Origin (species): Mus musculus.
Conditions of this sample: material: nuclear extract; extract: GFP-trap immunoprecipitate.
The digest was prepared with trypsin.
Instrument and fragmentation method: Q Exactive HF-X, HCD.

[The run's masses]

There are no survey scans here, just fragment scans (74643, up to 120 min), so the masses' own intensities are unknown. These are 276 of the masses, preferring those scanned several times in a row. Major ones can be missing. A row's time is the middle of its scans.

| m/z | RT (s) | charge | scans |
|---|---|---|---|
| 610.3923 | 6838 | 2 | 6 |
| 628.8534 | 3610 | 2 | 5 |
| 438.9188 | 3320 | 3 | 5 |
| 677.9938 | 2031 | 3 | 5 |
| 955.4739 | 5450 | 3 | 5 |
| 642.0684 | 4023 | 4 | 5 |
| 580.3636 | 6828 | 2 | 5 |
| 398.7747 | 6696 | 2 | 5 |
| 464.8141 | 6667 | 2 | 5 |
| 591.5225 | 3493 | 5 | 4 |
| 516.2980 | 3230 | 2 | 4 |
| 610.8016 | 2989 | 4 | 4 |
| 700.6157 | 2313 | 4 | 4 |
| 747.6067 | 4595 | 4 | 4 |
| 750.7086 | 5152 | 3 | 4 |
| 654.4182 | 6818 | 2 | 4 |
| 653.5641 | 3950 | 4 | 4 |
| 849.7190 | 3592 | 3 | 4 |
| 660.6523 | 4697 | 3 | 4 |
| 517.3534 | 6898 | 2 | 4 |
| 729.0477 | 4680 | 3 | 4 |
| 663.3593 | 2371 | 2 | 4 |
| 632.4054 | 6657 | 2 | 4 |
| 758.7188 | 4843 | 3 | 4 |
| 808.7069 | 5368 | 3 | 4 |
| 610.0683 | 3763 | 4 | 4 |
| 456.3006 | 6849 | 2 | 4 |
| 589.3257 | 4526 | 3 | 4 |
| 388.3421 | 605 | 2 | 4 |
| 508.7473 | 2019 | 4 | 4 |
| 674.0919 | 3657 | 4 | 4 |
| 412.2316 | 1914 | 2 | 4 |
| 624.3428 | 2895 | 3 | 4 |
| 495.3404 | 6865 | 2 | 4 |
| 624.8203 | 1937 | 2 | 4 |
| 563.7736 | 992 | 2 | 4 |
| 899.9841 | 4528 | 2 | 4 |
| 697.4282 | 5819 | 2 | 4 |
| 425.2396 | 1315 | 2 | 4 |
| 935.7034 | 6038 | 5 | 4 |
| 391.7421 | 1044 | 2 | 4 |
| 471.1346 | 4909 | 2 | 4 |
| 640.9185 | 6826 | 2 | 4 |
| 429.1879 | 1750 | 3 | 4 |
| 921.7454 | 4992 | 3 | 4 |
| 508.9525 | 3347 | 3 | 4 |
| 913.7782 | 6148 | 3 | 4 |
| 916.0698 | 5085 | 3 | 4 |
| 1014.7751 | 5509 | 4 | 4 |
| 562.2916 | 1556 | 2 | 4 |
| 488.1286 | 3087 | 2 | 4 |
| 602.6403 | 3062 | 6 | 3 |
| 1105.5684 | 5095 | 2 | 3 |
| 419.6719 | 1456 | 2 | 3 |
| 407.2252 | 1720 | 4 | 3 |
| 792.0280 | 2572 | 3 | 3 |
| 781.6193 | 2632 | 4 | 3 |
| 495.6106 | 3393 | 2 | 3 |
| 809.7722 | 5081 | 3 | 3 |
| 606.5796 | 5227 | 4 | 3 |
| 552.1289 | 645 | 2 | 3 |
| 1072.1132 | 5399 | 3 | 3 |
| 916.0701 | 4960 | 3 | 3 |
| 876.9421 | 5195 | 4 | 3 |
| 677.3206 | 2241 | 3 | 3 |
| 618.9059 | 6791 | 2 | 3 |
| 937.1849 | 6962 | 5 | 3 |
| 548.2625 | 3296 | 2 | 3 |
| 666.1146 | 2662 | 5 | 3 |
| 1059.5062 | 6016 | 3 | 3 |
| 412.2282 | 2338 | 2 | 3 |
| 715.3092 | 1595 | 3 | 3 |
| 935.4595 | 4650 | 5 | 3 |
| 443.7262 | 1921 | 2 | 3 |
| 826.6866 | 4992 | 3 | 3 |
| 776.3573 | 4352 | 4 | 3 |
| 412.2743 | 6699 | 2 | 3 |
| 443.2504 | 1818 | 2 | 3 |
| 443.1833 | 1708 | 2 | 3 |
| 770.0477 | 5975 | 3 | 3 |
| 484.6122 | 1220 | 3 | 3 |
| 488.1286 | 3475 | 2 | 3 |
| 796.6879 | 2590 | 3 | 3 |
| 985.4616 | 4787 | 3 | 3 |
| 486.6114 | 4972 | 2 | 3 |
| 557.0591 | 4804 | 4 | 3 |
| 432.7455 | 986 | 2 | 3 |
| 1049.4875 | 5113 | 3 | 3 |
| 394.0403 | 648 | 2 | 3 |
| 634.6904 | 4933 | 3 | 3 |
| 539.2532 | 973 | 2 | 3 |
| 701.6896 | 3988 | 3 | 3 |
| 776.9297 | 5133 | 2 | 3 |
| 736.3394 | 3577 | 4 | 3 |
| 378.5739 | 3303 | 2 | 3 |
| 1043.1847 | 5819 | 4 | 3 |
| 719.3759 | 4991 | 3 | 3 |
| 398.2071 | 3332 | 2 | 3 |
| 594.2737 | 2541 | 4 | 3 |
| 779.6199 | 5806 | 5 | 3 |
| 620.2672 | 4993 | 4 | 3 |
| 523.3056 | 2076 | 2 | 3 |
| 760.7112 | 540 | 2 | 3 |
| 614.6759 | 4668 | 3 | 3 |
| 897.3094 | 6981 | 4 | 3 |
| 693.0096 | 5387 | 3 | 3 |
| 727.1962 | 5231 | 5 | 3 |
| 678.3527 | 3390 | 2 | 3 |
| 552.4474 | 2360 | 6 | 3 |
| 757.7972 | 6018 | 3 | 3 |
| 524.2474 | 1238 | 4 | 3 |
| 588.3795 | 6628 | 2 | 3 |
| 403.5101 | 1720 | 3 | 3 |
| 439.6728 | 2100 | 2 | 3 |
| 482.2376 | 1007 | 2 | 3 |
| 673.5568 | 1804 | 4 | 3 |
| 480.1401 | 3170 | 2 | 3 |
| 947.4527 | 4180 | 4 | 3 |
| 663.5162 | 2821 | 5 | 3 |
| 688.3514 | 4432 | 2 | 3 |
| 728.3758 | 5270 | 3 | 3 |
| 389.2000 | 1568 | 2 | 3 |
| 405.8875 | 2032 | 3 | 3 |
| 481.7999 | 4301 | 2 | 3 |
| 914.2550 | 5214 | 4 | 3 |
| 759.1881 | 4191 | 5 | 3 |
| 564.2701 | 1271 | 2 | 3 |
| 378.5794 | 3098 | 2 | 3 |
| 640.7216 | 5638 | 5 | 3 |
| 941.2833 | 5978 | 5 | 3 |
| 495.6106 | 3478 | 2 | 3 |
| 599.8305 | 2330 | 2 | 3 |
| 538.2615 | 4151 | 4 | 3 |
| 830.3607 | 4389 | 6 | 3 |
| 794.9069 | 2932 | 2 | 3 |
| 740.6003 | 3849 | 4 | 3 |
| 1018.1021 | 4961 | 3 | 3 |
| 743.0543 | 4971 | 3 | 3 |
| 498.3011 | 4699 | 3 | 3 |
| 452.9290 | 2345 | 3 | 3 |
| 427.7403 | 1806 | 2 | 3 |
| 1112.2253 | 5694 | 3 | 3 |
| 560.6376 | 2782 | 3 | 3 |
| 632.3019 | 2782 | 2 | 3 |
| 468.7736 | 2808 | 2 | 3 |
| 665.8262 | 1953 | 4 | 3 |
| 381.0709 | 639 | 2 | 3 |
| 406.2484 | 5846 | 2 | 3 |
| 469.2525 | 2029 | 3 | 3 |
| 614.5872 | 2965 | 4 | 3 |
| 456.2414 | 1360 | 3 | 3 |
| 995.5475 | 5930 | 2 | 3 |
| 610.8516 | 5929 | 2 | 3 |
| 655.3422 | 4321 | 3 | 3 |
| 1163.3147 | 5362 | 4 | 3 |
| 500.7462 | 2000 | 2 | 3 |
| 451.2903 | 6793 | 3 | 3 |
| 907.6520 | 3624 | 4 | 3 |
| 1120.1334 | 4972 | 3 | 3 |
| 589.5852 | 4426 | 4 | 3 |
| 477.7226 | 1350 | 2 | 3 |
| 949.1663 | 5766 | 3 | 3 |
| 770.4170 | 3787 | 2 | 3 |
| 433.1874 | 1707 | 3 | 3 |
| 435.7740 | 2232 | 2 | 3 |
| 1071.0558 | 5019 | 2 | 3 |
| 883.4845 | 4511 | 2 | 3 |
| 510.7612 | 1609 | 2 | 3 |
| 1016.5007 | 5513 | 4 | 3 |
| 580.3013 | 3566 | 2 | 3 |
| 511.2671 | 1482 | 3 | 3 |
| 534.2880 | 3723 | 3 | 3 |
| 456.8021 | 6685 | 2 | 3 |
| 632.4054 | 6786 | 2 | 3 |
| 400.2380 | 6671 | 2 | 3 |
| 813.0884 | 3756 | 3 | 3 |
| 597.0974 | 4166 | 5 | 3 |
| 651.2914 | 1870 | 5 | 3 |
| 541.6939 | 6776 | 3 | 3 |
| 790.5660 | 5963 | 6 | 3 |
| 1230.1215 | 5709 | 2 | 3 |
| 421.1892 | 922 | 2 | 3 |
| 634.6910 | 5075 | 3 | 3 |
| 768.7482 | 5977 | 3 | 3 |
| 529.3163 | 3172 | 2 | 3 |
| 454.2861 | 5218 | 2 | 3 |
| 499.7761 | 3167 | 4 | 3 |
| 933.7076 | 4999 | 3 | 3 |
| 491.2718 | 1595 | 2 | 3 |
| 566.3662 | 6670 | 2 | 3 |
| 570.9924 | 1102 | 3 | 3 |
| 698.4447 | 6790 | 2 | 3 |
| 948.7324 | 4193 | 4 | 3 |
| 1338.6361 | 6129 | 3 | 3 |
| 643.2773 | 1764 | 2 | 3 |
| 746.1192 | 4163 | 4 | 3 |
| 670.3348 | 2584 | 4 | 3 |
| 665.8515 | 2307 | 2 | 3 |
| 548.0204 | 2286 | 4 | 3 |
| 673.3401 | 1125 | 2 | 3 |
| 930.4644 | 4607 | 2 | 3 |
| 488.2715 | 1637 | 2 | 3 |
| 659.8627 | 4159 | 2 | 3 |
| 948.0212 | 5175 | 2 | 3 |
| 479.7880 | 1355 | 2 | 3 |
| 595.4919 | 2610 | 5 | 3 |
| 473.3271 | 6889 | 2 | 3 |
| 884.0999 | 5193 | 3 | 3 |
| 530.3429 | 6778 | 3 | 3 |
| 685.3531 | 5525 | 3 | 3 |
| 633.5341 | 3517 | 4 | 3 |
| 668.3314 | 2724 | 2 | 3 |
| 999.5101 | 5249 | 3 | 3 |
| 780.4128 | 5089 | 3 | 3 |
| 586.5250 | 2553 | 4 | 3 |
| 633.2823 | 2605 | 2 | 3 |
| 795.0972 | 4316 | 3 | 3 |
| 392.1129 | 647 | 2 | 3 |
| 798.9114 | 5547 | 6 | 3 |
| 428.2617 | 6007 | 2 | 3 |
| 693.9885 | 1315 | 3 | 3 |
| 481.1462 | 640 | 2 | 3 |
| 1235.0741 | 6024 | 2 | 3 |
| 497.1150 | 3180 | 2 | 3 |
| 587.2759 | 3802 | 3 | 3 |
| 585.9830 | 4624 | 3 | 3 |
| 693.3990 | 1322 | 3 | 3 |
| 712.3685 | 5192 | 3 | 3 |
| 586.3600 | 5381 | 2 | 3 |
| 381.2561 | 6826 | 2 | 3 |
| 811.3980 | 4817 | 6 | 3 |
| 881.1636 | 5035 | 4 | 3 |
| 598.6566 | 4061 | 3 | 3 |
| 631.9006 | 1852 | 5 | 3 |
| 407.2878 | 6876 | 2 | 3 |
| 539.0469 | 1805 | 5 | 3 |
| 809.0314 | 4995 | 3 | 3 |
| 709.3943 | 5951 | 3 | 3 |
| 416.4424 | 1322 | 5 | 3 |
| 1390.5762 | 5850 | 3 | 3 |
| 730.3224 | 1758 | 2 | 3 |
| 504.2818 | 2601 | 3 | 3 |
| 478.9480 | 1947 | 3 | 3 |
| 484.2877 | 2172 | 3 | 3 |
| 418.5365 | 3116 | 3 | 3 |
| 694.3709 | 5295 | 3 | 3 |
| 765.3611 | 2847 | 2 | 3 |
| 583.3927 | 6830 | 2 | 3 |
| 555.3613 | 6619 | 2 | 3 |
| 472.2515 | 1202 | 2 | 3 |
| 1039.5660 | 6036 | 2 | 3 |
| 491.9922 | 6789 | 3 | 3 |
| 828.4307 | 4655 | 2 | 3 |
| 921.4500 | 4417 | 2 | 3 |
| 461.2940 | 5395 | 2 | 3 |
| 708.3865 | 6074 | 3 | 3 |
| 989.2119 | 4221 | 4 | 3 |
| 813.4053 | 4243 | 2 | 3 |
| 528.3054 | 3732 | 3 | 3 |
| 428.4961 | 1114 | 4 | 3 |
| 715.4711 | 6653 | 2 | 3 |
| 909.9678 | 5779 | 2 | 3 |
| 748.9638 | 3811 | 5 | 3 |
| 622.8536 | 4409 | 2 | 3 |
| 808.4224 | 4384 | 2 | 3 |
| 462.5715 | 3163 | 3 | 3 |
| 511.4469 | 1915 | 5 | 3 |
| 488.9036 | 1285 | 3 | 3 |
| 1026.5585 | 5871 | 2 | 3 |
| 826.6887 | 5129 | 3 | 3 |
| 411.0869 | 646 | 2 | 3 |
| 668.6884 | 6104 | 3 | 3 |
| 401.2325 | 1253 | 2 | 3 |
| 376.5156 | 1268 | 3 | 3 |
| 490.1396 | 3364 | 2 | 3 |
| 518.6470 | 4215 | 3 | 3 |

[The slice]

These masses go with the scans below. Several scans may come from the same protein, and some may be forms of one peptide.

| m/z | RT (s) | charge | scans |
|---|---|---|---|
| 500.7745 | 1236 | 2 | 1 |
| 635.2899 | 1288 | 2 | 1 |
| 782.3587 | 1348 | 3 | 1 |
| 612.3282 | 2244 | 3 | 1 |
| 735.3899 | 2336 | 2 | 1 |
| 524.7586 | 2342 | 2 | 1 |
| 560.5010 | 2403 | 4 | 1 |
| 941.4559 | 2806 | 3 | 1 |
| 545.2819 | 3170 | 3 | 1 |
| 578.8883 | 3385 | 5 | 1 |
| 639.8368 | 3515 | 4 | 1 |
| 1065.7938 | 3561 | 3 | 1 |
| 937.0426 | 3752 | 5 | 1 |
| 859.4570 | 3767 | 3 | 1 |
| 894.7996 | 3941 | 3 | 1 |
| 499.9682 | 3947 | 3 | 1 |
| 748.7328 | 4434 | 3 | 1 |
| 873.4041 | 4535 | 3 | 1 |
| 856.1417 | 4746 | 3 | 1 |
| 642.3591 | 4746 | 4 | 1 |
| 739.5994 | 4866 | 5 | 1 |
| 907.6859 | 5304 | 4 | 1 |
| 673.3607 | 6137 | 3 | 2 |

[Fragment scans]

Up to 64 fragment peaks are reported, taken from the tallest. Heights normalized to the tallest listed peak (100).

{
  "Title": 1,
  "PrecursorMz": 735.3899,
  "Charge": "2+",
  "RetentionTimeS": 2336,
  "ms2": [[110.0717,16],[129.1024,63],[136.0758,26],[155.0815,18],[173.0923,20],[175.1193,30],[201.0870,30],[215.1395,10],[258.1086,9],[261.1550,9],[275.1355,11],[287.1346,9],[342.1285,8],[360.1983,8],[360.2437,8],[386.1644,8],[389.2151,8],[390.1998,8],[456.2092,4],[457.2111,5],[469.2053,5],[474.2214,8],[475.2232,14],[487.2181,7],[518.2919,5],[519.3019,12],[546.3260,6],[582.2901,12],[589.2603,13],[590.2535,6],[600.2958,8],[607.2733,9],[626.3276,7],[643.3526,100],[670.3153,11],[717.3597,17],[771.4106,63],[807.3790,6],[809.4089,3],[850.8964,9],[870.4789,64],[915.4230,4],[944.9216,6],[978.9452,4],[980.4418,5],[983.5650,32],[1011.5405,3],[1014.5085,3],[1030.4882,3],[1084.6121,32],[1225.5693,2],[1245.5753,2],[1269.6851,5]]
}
Putative IDs:
  AEGQTLVQPSVANR (confidence 99%)
Source protein: Plakophilin-4 (Pkp4, Q68FH0)
Labelled peaks: a2+ at 173.09; y1+ at 175.12; b2+ at 201.09; int TL at 215.14; b3+ at 258.11; int GQT at 287.13; y3+ at 360.20; b4+ at 386.16; b5-H2O+ at 469.21; b5+ at 487.22; b6-H2O+ at 582.29; b6+ at 600.30; y6-NH3+ at 626.33; y6+ at 643.35; y7+ at 771.41; b8-H2O+ at 809.41; y8+ at 870.48; y9+ at 983.57; y10+ at 1084.61; y12+ at 1269.69

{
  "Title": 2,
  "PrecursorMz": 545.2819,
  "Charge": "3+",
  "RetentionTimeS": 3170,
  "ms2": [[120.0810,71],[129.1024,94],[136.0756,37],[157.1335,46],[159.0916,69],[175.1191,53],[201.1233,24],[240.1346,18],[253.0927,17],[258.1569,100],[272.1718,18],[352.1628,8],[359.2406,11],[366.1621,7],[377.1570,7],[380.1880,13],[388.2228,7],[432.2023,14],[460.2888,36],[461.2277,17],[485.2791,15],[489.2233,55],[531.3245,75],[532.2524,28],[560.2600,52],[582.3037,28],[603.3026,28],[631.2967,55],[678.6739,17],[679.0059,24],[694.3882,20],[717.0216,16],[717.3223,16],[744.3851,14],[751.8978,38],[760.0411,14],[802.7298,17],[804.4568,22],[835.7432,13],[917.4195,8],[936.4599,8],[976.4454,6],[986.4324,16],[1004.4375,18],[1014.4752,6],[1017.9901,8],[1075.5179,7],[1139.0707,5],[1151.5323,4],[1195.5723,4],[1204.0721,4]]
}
Putative IDs:
  MDNDRVVSSVATALR (confidence 99%)
Source protein: Plakophilin-4 (Pkp4, Q68FH0)
Labelled peaks: y1+ at 175.12; y3+ at 359.24; b6++ at 366.16; y4+ at 460.29; y5+ at 531.32; y13++ at 694.39; y14++ at 751.90; y8+ at 804.46; b8+ at 917.42; b9-H2O+ at 986.43; b9+ at 1004.44

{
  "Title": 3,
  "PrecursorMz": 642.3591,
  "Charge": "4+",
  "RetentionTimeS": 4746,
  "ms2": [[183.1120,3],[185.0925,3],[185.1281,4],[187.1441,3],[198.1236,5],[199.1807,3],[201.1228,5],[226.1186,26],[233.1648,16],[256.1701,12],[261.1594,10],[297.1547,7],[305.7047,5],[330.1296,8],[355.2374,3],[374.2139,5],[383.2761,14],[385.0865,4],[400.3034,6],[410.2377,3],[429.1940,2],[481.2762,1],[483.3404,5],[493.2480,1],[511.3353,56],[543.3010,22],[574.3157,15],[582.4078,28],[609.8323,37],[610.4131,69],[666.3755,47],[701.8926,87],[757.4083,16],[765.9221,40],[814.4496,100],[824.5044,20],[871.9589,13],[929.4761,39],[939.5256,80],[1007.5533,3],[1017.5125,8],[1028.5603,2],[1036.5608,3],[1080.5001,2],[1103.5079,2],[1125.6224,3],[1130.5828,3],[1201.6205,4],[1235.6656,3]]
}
Putative IDs:
  RLLQVVDDPQALAIFLRDEQAR (confidence 99%)
Source protein: Glutamate-rich WD repeat-containing protein 1 (Grwd1, Q810D6)
Labelled peaks: int AL at 185.13; int PQ-CO at 198.12; int PQ at 226.12; int IF-CO at 233.16; b4++ at 256.17; int IF at 261.16; int PQA at 297.15; b5++ at 305.70; int VDD at 330.13; b6++ at 355.24; y3+ at 374.21; b3+ at 383.28; int PQAL at 410.24; int VVDD at 429.19; int PQALA at 481.28; a4+ at 483.34; b4+ at 511.34; y14+++ at 543.30; y9++ at 574.32; y10++ at 609.83; y11++ at 666.38; y12++ at 701.89; y13-NH3++ at 757.41; y13++ at 765.92; y14++ at 814.45; b7+ at 824.50; y15++ at 871.96; y16++ at 929.48; b8+ at 939.53; y8-NH3+ at 1017.51; y9-NH3+ at 1130.58; y10-NH3+ at 1201.62; b11+ at 1235.67

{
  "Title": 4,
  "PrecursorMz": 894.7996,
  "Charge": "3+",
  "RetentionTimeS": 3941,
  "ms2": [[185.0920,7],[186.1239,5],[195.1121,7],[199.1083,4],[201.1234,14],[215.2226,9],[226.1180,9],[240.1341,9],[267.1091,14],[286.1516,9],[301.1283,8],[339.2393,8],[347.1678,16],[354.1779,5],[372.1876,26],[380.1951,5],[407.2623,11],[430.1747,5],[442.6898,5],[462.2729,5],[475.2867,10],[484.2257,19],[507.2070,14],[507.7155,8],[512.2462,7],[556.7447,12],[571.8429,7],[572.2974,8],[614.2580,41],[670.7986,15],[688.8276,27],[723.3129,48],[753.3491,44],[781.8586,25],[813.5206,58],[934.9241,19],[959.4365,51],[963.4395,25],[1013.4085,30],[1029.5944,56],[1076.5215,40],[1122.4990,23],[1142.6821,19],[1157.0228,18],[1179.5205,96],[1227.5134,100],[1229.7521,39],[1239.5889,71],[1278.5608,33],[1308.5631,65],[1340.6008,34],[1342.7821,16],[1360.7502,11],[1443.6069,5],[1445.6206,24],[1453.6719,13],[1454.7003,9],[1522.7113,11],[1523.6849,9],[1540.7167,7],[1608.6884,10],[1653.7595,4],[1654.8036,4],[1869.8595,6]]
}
Putative IDs:
  REPENEEEVDILSLSEPLKTNIK (confidence 99%)
Source protein: YEATS domain-containing protein 2 (Yeats2, Q3TUF7)
Labelled peaks: b2+ at 286.15; int PLK at 339.24; y7++ at 407.26; b7++ at 442.69; y4+ at 475.29; b8++ at 507.21; b4+ at 512.25; b9++ at 556.74; y10++ at 571.84; b10++ at 614.26; b11++ at 670.80; y7+ at 813.52; b8+ at 1013.41; y9+ at 1029.59; y10+ at 1142.68; b10+ at 1227.51; b11+ at 1340.60; y12+ at 1342.78; b12+ at 1453.67; b13-H2O+ at 1522.71; b13-NH3+ at 1523.68; b13+ at 1540.72; b16+ at 1869.86

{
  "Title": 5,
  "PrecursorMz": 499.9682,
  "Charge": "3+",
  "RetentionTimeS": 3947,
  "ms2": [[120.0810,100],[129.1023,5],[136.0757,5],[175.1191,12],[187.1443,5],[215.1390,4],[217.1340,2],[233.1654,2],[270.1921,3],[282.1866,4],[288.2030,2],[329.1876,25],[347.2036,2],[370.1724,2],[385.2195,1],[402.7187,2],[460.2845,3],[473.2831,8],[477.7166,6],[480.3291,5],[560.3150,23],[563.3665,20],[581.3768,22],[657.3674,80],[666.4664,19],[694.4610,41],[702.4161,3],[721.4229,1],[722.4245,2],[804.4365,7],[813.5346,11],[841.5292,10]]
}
Putative IDs:
  RLPLTLFPSANLR (confidence 99%)
Source protein: Four and a half LIM domains protein 1 (Fhl1, A2AEY2)
Labelled peaks: imm. F at 120.08; y1+ at 175.12; int LT-CO at 187.14; int LT at 215.14; b2+ at 270.19; b5-H2O++ at 282.19; y2+ at 288.20; y6++ at 329.19; int PSAN at 370.17; y3-NH3+ at 385.22; y7++ at 402.72; y4+ at 473.28; b4+ at 480.33; y5+ at 560.32; b5-H2O+ at 563.37; b5+ at 581.38; y6+ at 657.37; a6+ at 666.47; b6+ at 694.46; y7+ at 804.44; a7+ at 813.53; b7+ at 841.53

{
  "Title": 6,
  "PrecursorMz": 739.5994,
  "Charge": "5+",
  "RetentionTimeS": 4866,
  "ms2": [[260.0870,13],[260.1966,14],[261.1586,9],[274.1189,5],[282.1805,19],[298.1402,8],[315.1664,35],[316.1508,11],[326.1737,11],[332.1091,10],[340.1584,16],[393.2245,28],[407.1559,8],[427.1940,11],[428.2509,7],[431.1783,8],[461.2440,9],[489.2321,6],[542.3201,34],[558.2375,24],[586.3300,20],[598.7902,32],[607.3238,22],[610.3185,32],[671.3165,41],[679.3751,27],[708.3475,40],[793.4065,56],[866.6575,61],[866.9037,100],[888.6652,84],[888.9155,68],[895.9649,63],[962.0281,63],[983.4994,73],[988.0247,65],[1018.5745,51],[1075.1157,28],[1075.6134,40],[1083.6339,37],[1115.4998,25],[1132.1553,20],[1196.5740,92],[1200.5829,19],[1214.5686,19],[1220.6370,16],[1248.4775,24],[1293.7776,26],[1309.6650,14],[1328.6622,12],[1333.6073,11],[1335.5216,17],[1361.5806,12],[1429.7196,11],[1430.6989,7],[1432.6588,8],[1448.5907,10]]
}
Putative IDs:
  AFPGGQSMILDSEVLLIDNNTGKPLPFGTLGVHKK (confidence 60%)
Source protein: DNA ligase 3 (Lig3, P97386), if the peptide is right
Labelled peaks: y10++ at 542.32; y19+++ at 679.38; y18++ at 962.03; y19++ at 1018.57; y20++ at 1075.12; y20++ isotope at 1075.61; y10+ at 1083.63; y12+ at 1293.78; b13+ at 1333.61; b14+ at 1432.66
Looks chimeric with: SGVAITFLTKEDSAVFYELK, 3+, precursor 740.06. Ions: y2+ at 260.20; b4+ at 315.17; b5+ at 428.25; y10+ at 1200.58; y12+ at 1429.72

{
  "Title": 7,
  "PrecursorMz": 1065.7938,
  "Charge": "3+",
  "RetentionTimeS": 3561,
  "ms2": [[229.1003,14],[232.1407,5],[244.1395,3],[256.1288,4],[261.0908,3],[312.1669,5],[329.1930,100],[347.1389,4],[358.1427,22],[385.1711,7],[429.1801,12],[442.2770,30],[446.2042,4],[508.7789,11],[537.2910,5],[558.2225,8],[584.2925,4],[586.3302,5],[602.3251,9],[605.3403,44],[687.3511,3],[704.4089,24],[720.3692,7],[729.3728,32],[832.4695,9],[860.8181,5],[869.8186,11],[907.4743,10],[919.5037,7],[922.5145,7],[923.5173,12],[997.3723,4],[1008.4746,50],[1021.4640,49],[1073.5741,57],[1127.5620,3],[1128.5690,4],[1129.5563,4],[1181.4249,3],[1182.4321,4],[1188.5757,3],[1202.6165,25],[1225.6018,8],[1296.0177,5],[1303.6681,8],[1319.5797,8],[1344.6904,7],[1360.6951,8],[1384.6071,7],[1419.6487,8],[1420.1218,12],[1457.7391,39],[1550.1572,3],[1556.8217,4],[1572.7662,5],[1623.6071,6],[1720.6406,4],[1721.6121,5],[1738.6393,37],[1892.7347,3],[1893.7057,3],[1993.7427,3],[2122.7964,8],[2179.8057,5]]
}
Putative IDs:
  SRTCE(-18.01)TGEPM(+15.99)EAETCDPGTEGPSQVYLPGR (confidence 15%)
  SRTCETGE(-18.01)PM(+15.99)EAETCDPGTEGPSQVYLPGR (confidence 15%)
  SRTCETGEPM(+15.99)E(-18.01)AETCDPGTEGPSQVYLPGR (confidence 15%)
  SRTCETGEPM(+15.99)EAE(-18.01)TCDPGTEGPSQVYLPGR (confidence 15%)
Positional isomers that this scan does not fully resolve.
Source protein: Glutamate-rich WD repeat-containing protein 1 (Grwd1, Q810D6), if the peptide is right
Labelled peaks (best match): y2+ at 232.14; b2+ at 244.14; int PGT at 256.13; y3-NH3+ at 312.17; y3+ at 329.19; int TGEP at 385.17; y4+ at 442.28; y9++ at 508.78; y10++ at 537.29; y5+ at 605.34; y6+ at 704.41; y14-H2O++ at 720.37; y14++ at 729.37; y7+ at 832.47; b16-H2O++ at 860.82; b16++ at 869.82; y8+ at 919.50; b19++ at 997.37; y10+ at 1073.57; y11+ at 1202.62; b25++ at 1296.02; y12+ at 1303.67; y13+ at 1360.70; y14+ at 1457.74; y15+ at 1572.77; b15+ at 1623.61; b16-H2O+ at 1720.64; b16-NH3+ at 1721.61; b16+ at 1738.64; b19+ at 1993.74; b20+ at 2122.80; b21+ at 2179.81

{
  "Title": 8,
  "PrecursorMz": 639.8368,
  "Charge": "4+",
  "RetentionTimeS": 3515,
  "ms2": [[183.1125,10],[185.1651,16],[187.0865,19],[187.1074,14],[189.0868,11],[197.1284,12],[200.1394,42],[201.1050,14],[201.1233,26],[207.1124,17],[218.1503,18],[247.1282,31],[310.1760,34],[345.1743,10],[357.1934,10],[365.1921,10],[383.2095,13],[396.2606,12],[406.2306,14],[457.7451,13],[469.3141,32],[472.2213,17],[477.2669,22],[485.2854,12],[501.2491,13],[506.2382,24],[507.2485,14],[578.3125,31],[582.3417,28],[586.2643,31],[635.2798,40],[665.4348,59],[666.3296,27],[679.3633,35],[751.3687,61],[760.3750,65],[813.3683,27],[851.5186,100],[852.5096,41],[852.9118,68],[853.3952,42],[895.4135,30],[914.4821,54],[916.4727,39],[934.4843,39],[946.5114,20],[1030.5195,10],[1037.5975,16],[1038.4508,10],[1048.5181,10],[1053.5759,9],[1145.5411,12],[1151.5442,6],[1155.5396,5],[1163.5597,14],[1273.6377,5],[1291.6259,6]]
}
Putative IDs:
  GLVKAPVWWPMKDNPGTTTASTAK (confidence 99%)
Source protein: Four and a half LIM domains protein 1 (Fhl1, A2AEY2)
Labelled peaks: int ST at 189.09; int PV at 197.13; y2-H2O+ at 200.14; y2-NH3+ at 201.12; y2+ at 218.15; int PMK at 357.19; int PVW at 383.21; int VKAP at 396.26; y4+ at 406.23; b5+ at 469.31; int PMKD at 472.22; y5+ at 477.27; y15+++ at 507.25; y6+ at 578.31; int PMKDN at 586.26; b7+ at 665.43; y7+ at 679.36; y15-H2O++ at 751.37; y15++ at 760.38; b8+ at 851.52; y10-H2O+ at 916.47; y10+ at 934.48; y11-H2O+ at 1030.52; b9+ at 1037.60; y11+ at 1048.52; y12-H2O+ at 1145.54; y12+ at 1163.56; y13-H2O+ at 1273.64

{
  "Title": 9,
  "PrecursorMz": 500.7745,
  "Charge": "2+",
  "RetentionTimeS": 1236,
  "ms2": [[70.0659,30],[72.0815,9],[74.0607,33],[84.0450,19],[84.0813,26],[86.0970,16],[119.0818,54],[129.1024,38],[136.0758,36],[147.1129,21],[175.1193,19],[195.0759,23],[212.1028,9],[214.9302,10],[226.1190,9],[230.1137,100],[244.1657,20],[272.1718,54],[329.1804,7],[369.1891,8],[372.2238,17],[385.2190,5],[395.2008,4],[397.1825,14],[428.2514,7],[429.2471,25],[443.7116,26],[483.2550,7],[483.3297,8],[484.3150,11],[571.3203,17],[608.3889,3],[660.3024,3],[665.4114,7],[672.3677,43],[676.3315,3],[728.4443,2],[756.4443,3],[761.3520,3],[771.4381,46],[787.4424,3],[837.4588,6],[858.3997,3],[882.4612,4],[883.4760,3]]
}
Putative IDs:
  TQVTAAGPQK (confidence 99%)
Source protein: YEATS domain-containing protein 2 (Yeats2, Q3TUF7)
Labelled peaks: imm. P at 70.07; imm. V at 72.08; a1+ at 74.06; imm. Q-NH3 at 84.05; imm. K-NH3 at 84.08; y1-H2O+ at 129.10; y1+ at 147.11; b2-H2O+ at 212.10; int PQ at 226.12; b2+ at 230.11; b3+ at 329.18; y3+ at 372.22; y4+ at 429.25; b5-H2O+ at 483.26; y6+ at 571.32; y7+ at 672.37; y8+ at 771.44; y9-NH3+ at 882.46

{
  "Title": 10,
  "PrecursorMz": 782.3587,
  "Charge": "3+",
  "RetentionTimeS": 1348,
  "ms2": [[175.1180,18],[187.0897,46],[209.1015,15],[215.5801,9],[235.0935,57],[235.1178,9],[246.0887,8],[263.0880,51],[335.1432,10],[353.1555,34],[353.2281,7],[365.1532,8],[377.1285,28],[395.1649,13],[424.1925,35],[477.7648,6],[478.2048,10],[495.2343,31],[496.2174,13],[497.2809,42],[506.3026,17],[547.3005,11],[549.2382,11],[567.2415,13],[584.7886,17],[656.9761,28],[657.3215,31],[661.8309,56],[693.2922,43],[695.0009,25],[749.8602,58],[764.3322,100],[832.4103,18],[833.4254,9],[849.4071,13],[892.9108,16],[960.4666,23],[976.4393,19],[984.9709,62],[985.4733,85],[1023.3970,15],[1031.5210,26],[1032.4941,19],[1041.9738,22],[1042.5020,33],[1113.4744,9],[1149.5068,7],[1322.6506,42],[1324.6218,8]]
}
Putative IDs:
  MMNPSSHTHPGHAQQTASVNGR (confidence 90%)
Source protein: Forkhead box protein O1 (Foxo1, Q9R1E0)
Labelled peaks: y1+ at 175.12; a2+ at 235.09; b2+ at 263.09; b3+ at 377.13; y11++ at 584.79; y19+++ at 656.98; y13++ at 661.83; b13++ at 693.29; y8+ at 832.41; y16++ at 849.41; y17++ at 892.91; y9+ at 960.47; y19-NH3++ at 976.44; y19++ at 984.97; y19++ isotope at 985.47; b9+ at 1023.40; y10+ at 1031.52; y20++ at 1041.97; y13+ at 1322.65

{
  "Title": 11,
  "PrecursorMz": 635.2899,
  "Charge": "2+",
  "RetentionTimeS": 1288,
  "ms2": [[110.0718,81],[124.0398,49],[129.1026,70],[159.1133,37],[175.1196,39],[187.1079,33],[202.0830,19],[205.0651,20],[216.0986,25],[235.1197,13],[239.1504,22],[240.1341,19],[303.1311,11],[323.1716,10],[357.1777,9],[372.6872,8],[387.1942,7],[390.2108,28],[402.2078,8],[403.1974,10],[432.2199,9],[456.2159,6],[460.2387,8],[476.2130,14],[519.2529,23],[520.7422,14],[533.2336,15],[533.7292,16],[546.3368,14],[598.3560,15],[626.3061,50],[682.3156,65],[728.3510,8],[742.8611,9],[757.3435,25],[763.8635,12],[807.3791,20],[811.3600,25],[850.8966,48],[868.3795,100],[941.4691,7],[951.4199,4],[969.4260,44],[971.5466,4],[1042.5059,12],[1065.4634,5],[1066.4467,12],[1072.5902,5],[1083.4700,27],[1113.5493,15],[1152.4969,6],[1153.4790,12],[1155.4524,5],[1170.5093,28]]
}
Putative IDs:
  VSNTGEYESQR (confidence 99%)
Source protein: Isoform 2 of Probable thioesterase PNKD (Pnkd, Q69ZP3-2)
Labelled peaks: a2+ at 159.11; y1+ at 175.12; b2+ at 187.11; int SN at 202.08; int NT at 216.10; int SNT at 303.13; y3+ at 390.21; y8-H2O++ at 476.21; y4+ at 519.25; y9-H2O++ at 533.23; y9-NH3++ at 533.73; y5+ at 682.32; y6+ at 811.36; y7+ at 868.38; y8-H2O+ at 951.42; y8+ at 969.43; y9-H2O+ at 1065.46; y9-NH3+ at 1066.45; y9+ at 1083.47; y10-H2O+ at 1152.50; y10-NH3+ at 1153.48; y10+ at 1170.51

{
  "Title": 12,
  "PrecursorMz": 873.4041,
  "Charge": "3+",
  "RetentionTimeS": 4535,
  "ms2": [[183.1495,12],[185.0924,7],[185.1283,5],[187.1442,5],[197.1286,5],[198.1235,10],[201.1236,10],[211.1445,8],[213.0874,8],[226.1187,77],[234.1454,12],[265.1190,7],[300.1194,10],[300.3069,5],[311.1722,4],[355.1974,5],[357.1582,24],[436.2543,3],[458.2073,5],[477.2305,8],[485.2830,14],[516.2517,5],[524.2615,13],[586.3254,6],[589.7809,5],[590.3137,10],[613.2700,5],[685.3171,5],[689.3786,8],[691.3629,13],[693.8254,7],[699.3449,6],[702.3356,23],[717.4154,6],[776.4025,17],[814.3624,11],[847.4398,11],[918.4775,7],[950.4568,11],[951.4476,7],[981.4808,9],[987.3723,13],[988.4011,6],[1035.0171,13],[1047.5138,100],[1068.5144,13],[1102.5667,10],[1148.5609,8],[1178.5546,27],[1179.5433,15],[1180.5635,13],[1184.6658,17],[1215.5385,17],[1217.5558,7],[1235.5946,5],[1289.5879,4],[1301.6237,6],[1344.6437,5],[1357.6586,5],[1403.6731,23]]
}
Putative IDs:
  YTYGQSSMSPLPQMPMQTLQDSK (confidence 90%)
Source protein: Forkhead box protein O1 (Foxo1, Q9R1E0)
Labelled peaks: int PL-CO at 183.15; int SP at 185.09; int PQ-CO at 198.12; int PL at 211.14; int PQ at 226.12; y2+ at 234.15; b2+ at 265.12; int PQM at 357.16; int PLPQ at 436.25; int PMQT at 458.21; y4+ at 477.23; y9++ at 524.26; y10++ at 589.78; y5+ at 590.31; b5+ at 613.27; y6+ at 691.36; y12-NH3++ at 693.83; int PMQTLQ at 699.34; y12++ at 702.34; y8+ at 950.46; y17-NH3++ at 951.45; y9+ at 1047.51; y10+ at 1178.55; b11+ at 1215.54; y11-NH3+ at 1289.59; y12+ at 1403.67

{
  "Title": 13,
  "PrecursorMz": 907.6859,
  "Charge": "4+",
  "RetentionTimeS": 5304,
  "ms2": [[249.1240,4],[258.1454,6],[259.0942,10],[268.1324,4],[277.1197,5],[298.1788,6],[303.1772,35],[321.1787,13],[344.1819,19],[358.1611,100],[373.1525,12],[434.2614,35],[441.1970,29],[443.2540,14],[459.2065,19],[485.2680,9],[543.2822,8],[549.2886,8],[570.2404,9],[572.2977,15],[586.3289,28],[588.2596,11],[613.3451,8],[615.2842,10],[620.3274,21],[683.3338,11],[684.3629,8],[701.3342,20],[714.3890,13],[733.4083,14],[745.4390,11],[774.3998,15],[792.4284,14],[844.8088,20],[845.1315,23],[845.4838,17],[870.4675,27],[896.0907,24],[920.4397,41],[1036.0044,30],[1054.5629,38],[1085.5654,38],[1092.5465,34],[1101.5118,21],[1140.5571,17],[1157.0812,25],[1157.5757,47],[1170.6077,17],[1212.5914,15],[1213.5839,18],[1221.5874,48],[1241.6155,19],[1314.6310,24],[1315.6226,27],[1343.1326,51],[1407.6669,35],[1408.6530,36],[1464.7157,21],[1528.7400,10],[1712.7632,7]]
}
Putative IDs:
  IEDLTELEGWEELEDNEKEQISQHIADLSSK (confidence 99%)
Source protein: DNA ligase 3 (Lig3, P97386)
Labelled peaks: int EK at 258.15; int EE at 259.09; y3+ at 321.18; int LTE at 344.18; b3+ at 358.16; int EGW at 373.15; y4+ at 434.26; int EDLT at 459.21; y10++ at 543.28; y5+ at 549.29; b5+ at 572.30; y6+ at 620.33; b6-H2O+ at 683.33; b6+ at 701.33; y7+ at 733.41; y14++ at 792.43; y8+ at 870.47; y18++ at 1036.00; y10+ at 1085.57; y19++ at 1092.55; y20++ at 1157.08; y20++ isotope at 1157.58; y21-H2O++ at 1212.59; y21++ at 1221.59; y22++ at 1314.63; b11+ at 1315.62; y23++ at 1343.13; y24++ at 1407.67; y26++ at 1528.74

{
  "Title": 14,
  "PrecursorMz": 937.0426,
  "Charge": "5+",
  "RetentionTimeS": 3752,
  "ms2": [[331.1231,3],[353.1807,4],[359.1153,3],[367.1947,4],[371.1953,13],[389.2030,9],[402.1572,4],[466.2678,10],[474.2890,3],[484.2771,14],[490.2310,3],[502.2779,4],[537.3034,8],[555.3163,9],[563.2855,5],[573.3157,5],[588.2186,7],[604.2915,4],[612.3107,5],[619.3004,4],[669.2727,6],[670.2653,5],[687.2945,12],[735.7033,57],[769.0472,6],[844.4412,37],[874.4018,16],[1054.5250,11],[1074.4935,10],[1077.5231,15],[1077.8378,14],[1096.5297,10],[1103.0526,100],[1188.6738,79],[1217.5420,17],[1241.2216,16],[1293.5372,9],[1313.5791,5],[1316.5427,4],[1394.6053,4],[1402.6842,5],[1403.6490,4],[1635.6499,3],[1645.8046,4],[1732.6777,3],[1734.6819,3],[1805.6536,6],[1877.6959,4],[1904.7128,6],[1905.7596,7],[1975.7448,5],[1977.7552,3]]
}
Putative IDs: unknown

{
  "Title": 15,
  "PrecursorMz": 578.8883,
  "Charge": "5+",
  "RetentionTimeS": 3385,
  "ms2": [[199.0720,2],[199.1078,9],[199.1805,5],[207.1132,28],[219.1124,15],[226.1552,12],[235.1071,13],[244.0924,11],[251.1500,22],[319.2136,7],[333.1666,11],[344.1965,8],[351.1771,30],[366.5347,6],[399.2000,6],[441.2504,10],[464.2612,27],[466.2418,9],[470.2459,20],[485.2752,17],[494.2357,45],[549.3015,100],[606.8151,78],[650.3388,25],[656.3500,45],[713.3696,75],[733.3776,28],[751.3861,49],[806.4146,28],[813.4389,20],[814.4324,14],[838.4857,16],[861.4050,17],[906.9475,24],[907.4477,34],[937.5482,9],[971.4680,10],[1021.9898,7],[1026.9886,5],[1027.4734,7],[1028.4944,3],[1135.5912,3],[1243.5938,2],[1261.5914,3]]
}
Putative IDs:
  NVHLWTPTEGGSWNVDQRPFVGHTR (confidence 99%)
Source protein: Glutamate-rich WD repeat-containing protein 1 (Grwd1, Q810D6)
Labelled peaks: int TP at 199.11; y3++ at 207.11; int DQ at 244.09; int HL at 251.15; b3-H2O+ at 333.17; int PFV at 344.20; b3+ at 351.18; y9+++ at 366.53; b4+ at 464.26; b8-H2O++ at 466.24; y4+ at 470.25; y8++ at 485.28; y9++ at 549.30; y10++ at 606.82; b5+ at 650.34; y11++ at 656.35; y12++ at 713.37; b6-H2O+ at 733.38; b6+ at 751.39; y13++ at 806.41; y7+ at 813.44; y16++ at 906.95; y16++ isotope at 907.45; y17++ at 971.47; y18++ at 1021.99; b12-H2O+ at 1261.59

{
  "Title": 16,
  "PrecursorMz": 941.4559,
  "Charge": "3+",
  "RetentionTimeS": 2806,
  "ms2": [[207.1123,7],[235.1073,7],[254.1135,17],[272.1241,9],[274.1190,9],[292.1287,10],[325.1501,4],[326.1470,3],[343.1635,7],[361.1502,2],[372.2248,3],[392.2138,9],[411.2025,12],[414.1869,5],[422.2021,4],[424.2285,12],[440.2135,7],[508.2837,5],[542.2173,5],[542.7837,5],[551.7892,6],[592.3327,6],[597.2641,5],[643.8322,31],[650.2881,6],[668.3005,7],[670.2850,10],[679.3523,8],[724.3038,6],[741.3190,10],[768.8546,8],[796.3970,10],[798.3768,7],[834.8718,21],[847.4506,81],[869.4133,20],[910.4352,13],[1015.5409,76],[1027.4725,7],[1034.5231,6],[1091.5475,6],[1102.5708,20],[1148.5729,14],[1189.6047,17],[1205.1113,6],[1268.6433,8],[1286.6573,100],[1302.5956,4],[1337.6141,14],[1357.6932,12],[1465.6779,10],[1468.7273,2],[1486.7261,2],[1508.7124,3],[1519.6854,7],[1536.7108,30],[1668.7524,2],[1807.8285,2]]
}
Putative IDs:
  FSGFSAAKPNNSEQAPSSPAPGTSLSASK (confidence 99%)
Source protein: DNA ligase 3 (Lig3, P97386)
Labelled peaks: a2+ at 207.11; b2+ at 235.11; int PSS-H2O at 254.11; int PSS at 272.12; b3-H2O+ at 274.12; b3+ at 292.13; int PNN at 326.15; int APSS at 343.16; y4+ at 392.21; y9++ at 424.23; int PSSPA at 440.21; int PNNSE at 542.22; y12-H2O++ at 542.78; y12++ at 551.79; y6+ at 592.33; b6+ at 597.26; y14++ at 643.83; b7-H2O+ at 650.29; b7+ at 668.30; y15++ at 679.35; b15++ at 768.85; b8+ at 796.40; y9+ at 847.45; y11+ at 1015.54; y12+ at 1102.57; y13+ at 1189.60; y14-H2O+ at 1268.64; y14+ at 1286.66; b13+ at 1337.61; y15+ at 1357.69; b14+ at 1465.68; y16-NH3+ at 1468.73; a15+ at 1508.71; b15-NH3+ at 1519.69; b15+ at 1536.71; b18+ at 1807.83

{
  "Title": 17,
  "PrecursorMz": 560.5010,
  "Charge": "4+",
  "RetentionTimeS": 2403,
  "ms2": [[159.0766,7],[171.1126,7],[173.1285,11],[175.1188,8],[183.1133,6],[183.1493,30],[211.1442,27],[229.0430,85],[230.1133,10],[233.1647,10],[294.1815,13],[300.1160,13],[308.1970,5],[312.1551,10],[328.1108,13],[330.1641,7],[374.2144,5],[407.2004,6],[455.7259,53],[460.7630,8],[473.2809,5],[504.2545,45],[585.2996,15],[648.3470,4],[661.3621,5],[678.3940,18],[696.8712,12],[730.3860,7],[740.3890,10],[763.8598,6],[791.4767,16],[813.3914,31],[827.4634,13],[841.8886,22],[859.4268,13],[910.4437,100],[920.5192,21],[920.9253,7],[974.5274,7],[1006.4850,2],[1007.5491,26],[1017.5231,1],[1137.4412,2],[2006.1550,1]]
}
Putative IDs: unassigned
Part of the spectrum fits: LSEIVREFK, 2+, precursor 560.82. Ions: y2+ at 294.18; b3+ at 330.16; y5+ at 678.39; y6+ at 791.48; b7+ at 827.46; y7+ at 920.52; b8+ at 974.53; y8+ at 1007.55

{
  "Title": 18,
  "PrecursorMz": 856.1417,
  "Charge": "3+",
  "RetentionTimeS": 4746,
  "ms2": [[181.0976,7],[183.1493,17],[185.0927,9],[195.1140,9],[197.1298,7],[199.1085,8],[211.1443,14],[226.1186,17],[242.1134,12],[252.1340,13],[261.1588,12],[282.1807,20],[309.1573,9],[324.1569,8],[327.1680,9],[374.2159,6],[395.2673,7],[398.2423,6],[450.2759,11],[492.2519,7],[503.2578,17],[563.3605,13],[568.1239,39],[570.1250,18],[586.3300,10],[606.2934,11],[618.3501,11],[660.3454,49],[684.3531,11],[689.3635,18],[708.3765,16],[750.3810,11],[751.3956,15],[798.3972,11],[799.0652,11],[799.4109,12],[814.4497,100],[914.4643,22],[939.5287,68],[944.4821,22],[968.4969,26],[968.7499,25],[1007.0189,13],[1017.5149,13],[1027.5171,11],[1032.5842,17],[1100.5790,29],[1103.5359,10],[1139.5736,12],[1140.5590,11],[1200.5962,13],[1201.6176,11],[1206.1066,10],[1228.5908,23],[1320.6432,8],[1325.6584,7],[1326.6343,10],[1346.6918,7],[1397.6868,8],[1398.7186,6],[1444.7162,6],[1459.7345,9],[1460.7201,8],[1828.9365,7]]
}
Same neutral mass as scan 3, in a different charge state and at about the same time. The peaks in common include that scan's b8+, y3+ and y14++.
Putative IDs:
  RLLQVVDDPQALAIFLRDEQAR (confidence 60%)
Source protein: Glutamate-rich WD repeat-containing protein 1 (Grwd1, Q810D6), if the peptide is right
Labelled peaks: y4++ at 252.13; y3+ at 374.22; y4+ at 503.26; b11++ at 618.35; y14++ at 814.45; b8+ at 939.53; y8-NH3+ at 1017.51; b18++ at 1032.58; y10-NH3+ at 1201.62

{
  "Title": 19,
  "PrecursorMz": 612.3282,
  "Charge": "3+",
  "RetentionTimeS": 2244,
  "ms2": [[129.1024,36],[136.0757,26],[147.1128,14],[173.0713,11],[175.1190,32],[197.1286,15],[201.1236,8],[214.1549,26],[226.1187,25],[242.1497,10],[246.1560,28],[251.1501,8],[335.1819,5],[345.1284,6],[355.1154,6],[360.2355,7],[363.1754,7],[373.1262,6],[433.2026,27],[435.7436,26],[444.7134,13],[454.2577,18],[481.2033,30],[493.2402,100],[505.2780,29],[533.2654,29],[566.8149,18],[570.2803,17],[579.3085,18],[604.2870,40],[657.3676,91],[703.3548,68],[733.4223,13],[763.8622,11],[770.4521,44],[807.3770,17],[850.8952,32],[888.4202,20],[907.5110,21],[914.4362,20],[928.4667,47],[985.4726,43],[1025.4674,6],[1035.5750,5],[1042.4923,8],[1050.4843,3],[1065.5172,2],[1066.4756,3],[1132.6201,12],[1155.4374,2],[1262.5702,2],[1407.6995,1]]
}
Putative IDs:
  RSGMTAVPQHLGPSLQR (confidence 90%)
Source protein: Plakophilin-4 (Pkp4, Q68FH0)
Labelled peaks: y1+ at 175.12; int PQH at 363.18; y8++ at 454.26; b10++ at 533.27; y10++ at 566.81; b6+ at 604.29; y6+ at 657.37; b7+ at 703.35; y7+ at 770.45; y8+ at 907.51; b9+ at 928.47; y9+ at 1035.58; b10+ at 1065.52; y10+ at 1132.62

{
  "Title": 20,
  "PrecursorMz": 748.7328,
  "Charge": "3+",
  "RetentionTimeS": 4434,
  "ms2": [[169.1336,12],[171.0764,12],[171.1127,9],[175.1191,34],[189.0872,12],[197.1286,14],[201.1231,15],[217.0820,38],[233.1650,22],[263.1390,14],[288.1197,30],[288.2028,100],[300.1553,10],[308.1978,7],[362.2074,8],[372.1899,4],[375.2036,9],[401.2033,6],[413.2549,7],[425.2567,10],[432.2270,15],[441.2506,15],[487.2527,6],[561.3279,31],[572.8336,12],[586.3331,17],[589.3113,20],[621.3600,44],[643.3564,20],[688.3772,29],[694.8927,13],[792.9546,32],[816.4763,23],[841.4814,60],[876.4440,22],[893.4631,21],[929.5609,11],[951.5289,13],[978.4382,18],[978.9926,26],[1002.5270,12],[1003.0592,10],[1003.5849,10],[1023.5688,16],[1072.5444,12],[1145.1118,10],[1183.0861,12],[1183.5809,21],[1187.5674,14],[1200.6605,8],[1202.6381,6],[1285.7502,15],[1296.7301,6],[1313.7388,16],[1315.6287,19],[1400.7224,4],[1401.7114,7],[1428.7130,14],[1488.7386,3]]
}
Putative IDs:
  REPFLLSGGDDGALKVWDLR (confidence 99%)
Source protein: Glutamate-rich WD repeat-containing protein 1 (Grwd1, Q810D6)
Labelled peaks: y1+ at 175.12; y2+ at 288.20; int EPFL at 487.25; y4+ at 589.31; b5+ at 643.36; y5+ at 688.38; y6+ at 816.48; y7+ at 929.56; b18++ at 978.99; b10+ at 1072.54; b11+ at 1187.57; b13+ at 1315.63; a14+ at 1400.72; y13+ at 1401.71; b14+ at 1428.71; y14+ at 1488.74

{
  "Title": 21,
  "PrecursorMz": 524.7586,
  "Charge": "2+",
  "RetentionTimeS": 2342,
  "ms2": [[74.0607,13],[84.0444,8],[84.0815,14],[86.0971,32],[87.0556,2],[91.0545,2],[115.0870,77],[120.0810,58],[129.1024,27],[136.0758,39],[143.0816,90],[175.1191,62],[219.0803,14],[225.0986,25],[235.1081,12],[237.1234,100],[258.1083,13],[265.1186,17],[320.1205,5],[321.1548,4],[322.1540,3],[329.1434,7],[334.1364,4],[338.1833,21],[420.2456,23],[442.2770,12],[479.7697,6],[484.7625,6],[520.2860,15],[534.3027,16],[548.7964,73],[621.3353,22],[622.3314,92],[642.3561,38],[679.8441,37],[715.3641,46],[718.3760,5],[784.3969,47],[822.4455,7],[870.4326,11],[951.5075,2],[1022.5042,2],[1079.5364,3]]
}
Putative IDs:
  TYYSPVYR (confidence 99%)
Source protein: Plakophilin-4 (Pkp4, Q68FH0)
Labelled peaks: a1+ at 74.06; imm. Y at 136.08; y1+ at 175.12; a2+ at 237.12; b2+ at 265.12; y2-NH3+ at 321.15; y2+ at 338.18; y4+ at 534.30; y5+ at 621.34; y6+ at 784.40

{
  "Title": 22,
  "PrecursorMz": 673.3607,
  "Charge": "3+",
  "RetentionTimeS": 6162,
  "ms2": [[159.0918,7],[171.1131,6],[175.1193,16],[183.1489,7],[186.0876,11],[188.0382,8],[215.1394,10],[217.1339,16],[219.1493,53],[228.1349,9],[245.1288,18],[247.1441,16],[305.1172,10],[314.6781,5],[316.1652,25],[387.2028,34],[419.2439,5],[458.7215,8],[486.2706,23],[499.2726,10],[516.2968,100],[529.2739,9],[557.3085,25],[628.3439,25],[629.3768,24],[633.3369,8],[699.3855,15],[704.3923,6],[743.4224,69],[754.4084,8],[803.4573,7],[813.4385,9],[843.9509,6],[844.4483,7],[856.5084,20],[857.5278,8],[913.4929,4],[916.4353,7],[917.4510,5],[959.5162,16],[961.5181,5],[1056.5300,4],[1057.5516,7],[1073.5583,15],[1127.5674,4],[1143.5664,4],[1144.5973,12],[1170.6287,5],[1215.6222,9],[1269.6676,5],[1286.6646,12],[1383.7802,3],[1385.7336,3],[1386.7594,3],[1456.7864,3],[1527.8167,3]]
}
Putative IDs:
  FVPFAAVAAANCINIPLMR (confidence 99%)
Source protein: Sideroflexin-1 (Sfxn1, Q99JR1) (or a close relative)
Labelled peaks: int AV at 171.11; y1+ at 175.12; int AN at 186.09; int PF-CO at 217.13; a2+ at 219.15; int IN at 228.13; int PF at 245.13; b2+ at 247.14; int PFA at 316.17; int PFAA at 387.20; y3+ at 419.24; int PFAAV at 486.27; y4-NH3+ at 499.27; y4+ at 516.30; int PFAAVA at 557.31; y5+ at 629.38; b6+ at 633.34; y6+ at 743.42; y7+ at 856.51; y8+ at 959.52; y9-NH3+ at 1056.53; y9+ at 1073.56; y10-NH3+ at 1127.57; y10+ at 1144.60; y11+ at 1215.62; y12+ at 1286.66; y13+ at 1385.73; y14+ at 1456.79; y15+ at 1527.82

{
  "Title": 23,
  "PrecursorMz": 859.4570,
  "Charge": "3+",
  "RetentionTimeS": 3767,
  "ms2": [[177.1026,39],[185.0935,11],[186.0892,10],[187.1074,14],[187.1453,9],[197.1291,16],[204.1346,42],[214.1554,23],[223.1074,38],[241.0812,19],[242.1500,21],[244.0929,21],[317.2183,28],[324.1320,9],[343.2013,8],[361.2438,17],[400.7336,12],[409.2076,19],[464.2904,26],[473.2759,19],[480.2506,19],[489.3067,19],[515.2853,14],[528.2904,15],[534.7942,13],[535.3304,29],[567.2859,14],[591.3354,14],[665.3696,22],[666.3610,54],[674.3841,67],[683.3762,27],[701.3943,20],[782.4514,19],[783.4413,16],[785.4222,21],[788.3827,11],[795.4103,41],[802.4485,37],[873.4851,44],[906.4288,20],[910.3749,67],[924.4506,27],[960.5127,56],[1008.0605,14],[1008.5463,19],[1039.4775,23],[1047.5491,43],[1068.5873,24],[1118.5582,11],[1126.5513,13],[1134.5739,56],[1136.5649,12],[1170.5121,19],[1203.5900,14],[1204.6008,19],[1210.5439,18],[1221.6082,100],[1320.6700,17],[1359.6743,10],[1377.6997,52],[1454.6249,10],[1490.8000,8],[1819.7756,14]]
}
Putative IDs:
  QLTTASVVQGTLGVSSSSAQGQQTLK (confidence 99%)
Source protein: YEATS domain-containing protein 2 (Yeats2, Q3TUF7)
Labelled peaks: int QG at 186.09; int SV at 187.11; a2+ at 214.16; b2+ at 242.15; b3+ at 343.20; y3+ at 361.24; y4+ at 489.31; b5+ at 515.29; y6+ at 674.38; b7-H2O+ at 683.38; b7+ at 701.39; b8-H2O+ at 782.45; y7-NH3+ at 785.42; y7+ at 802.45; y8+ at 873.49; y9+ at 960.51; y10+ at 1047.55; b11-H2O+ at 1068.59; y11+ at 1134.57; y12-H2O+ at 1203.59; y12-NH3+ at 1204.60; y12+ at 1221.61; y13+ at 1320.67; y14-H2O+ at 1359.67; y14+ at 1377.70; y15+ at 1490.80

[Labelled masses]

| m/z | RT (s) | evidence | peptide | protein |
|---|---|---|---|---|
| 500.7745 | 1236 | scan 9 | TQVTAAGPQK | Yeats2 |
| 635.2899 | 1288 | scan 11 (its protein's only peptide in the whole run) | VSNTGEYESQR | Pnkd (rests on one peptide) |
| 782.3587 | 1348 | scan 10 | MMNPSSHTHPGHAQQTASVNGR | Foxo1 |
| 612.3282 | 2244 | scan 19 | RSGMTAVPQHLGPSLQR | Pkp4 |
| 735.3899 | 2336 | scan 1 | AEGQTLVQPSVANR | Pkp4 |
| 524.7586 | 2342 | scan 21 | TYYSPVYR | Pkp4 |
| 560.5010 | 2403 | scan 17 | unlabelled | - |
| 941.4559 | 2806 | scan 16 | FSGFSAAKPNNSEQAPSSPAPGTSLSASK | Lig3 |
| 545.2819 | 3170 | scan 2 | MDNDRVVSSVATALR | Pkp4 |
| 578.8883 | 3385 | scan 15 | NVHLWTPTEGGSWNVDQRPFVGHTR | Grwd1 |
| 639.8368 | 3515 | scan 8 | GLVKAPVWWPMKDNPGTTTASTAK | Fhl1 |
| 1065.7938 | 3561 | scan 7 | SRTCE(-18.01)TGEPM(+15.99)EAETCDPGTEGPSQVYLPGR (only a guess) | Grwd1, if the peptide is right |
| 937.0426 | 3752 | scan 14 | unlabelled | - |
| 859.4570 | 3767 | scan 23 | QLTTASVVQGTLGVSSSSAQGQQTLK | Yeats2 |
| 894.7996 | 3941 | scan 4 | REPENEEEVDILSLSEPLKTNIK | Yeats2 |
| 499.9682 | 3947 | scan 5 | RLPLTLFPSANLR | Fhl1 |
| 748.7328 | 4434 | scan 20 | REPFLLSGGDDGALKVWDLR | Grwd1 |
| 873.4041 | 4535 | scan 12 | YTYGQSSMSPLPQMPMQTLQDSK | Foxo1 |
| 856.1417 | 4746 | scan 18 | RLLQVVDDPQALAIFLRDEQAR (uncertain) | Grwd1, if the peptide is right |
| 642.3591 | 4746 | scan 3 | RLLQVVDDPQALAIFLRDEQAR | Grwd1 |
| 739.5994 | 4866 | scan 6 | AFPGGQSMILDSEVLLIDNNTGKPLPFGTLGVHKK (uncertain) | Lig3, if the peptide is right |
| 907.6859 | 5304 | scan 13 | IEDLTELEGWEELEDNEKEQISQHIADLSSK | Lig3 |
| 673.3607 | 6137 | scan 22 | FVPFAAVAAANCINIPLMR | Sfxn1 (or a close relative) |

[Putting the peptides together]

- Scans 1, 2, 19 and 21: 4 peptides of Plakophilin-4 (Pkp4, Q68FH0). These scans cover residues 193-206, 339-355, 418-425 and 882-896 of its 1190 residues.
- Scans 3, 15 and 20: 3 peptides of Glutamate-rich WD repeat-containing protein 1 (Grwd1, Q810D6). These scans cover residues 182-203, 238-262 and 319-338 of its 446 residues. Scans 7 and 18 may belong here too.
- Scans 4, 9 and 23: 3 peptides of YEATS domain-containing protein 2 (Yeats2, Q3TUF7). These scans cover residues 718-727, 860-885 and 1271-1293 of its 1407 residues.
- Scans 5 and 8: 2 peptides of Four and a half LIM domains protein 1 (Fhl1, A2AEY2). These scans cover residues 254-266 and 297-320 of its 323 residues.
- Scans 10 and 12: 2 peptides of Forkhead box protein O1 (Foxo1, Q9R1E0). These scans cover residues 421-443 and 513-534 of its 652 residues.
- Scans 13 and 16: 2 peptides of DNA ligase 3 (Lig3, P97386). These scans cover residues 158-188 and 227-255 of its 1015 residues. Scan 6 may belong here too.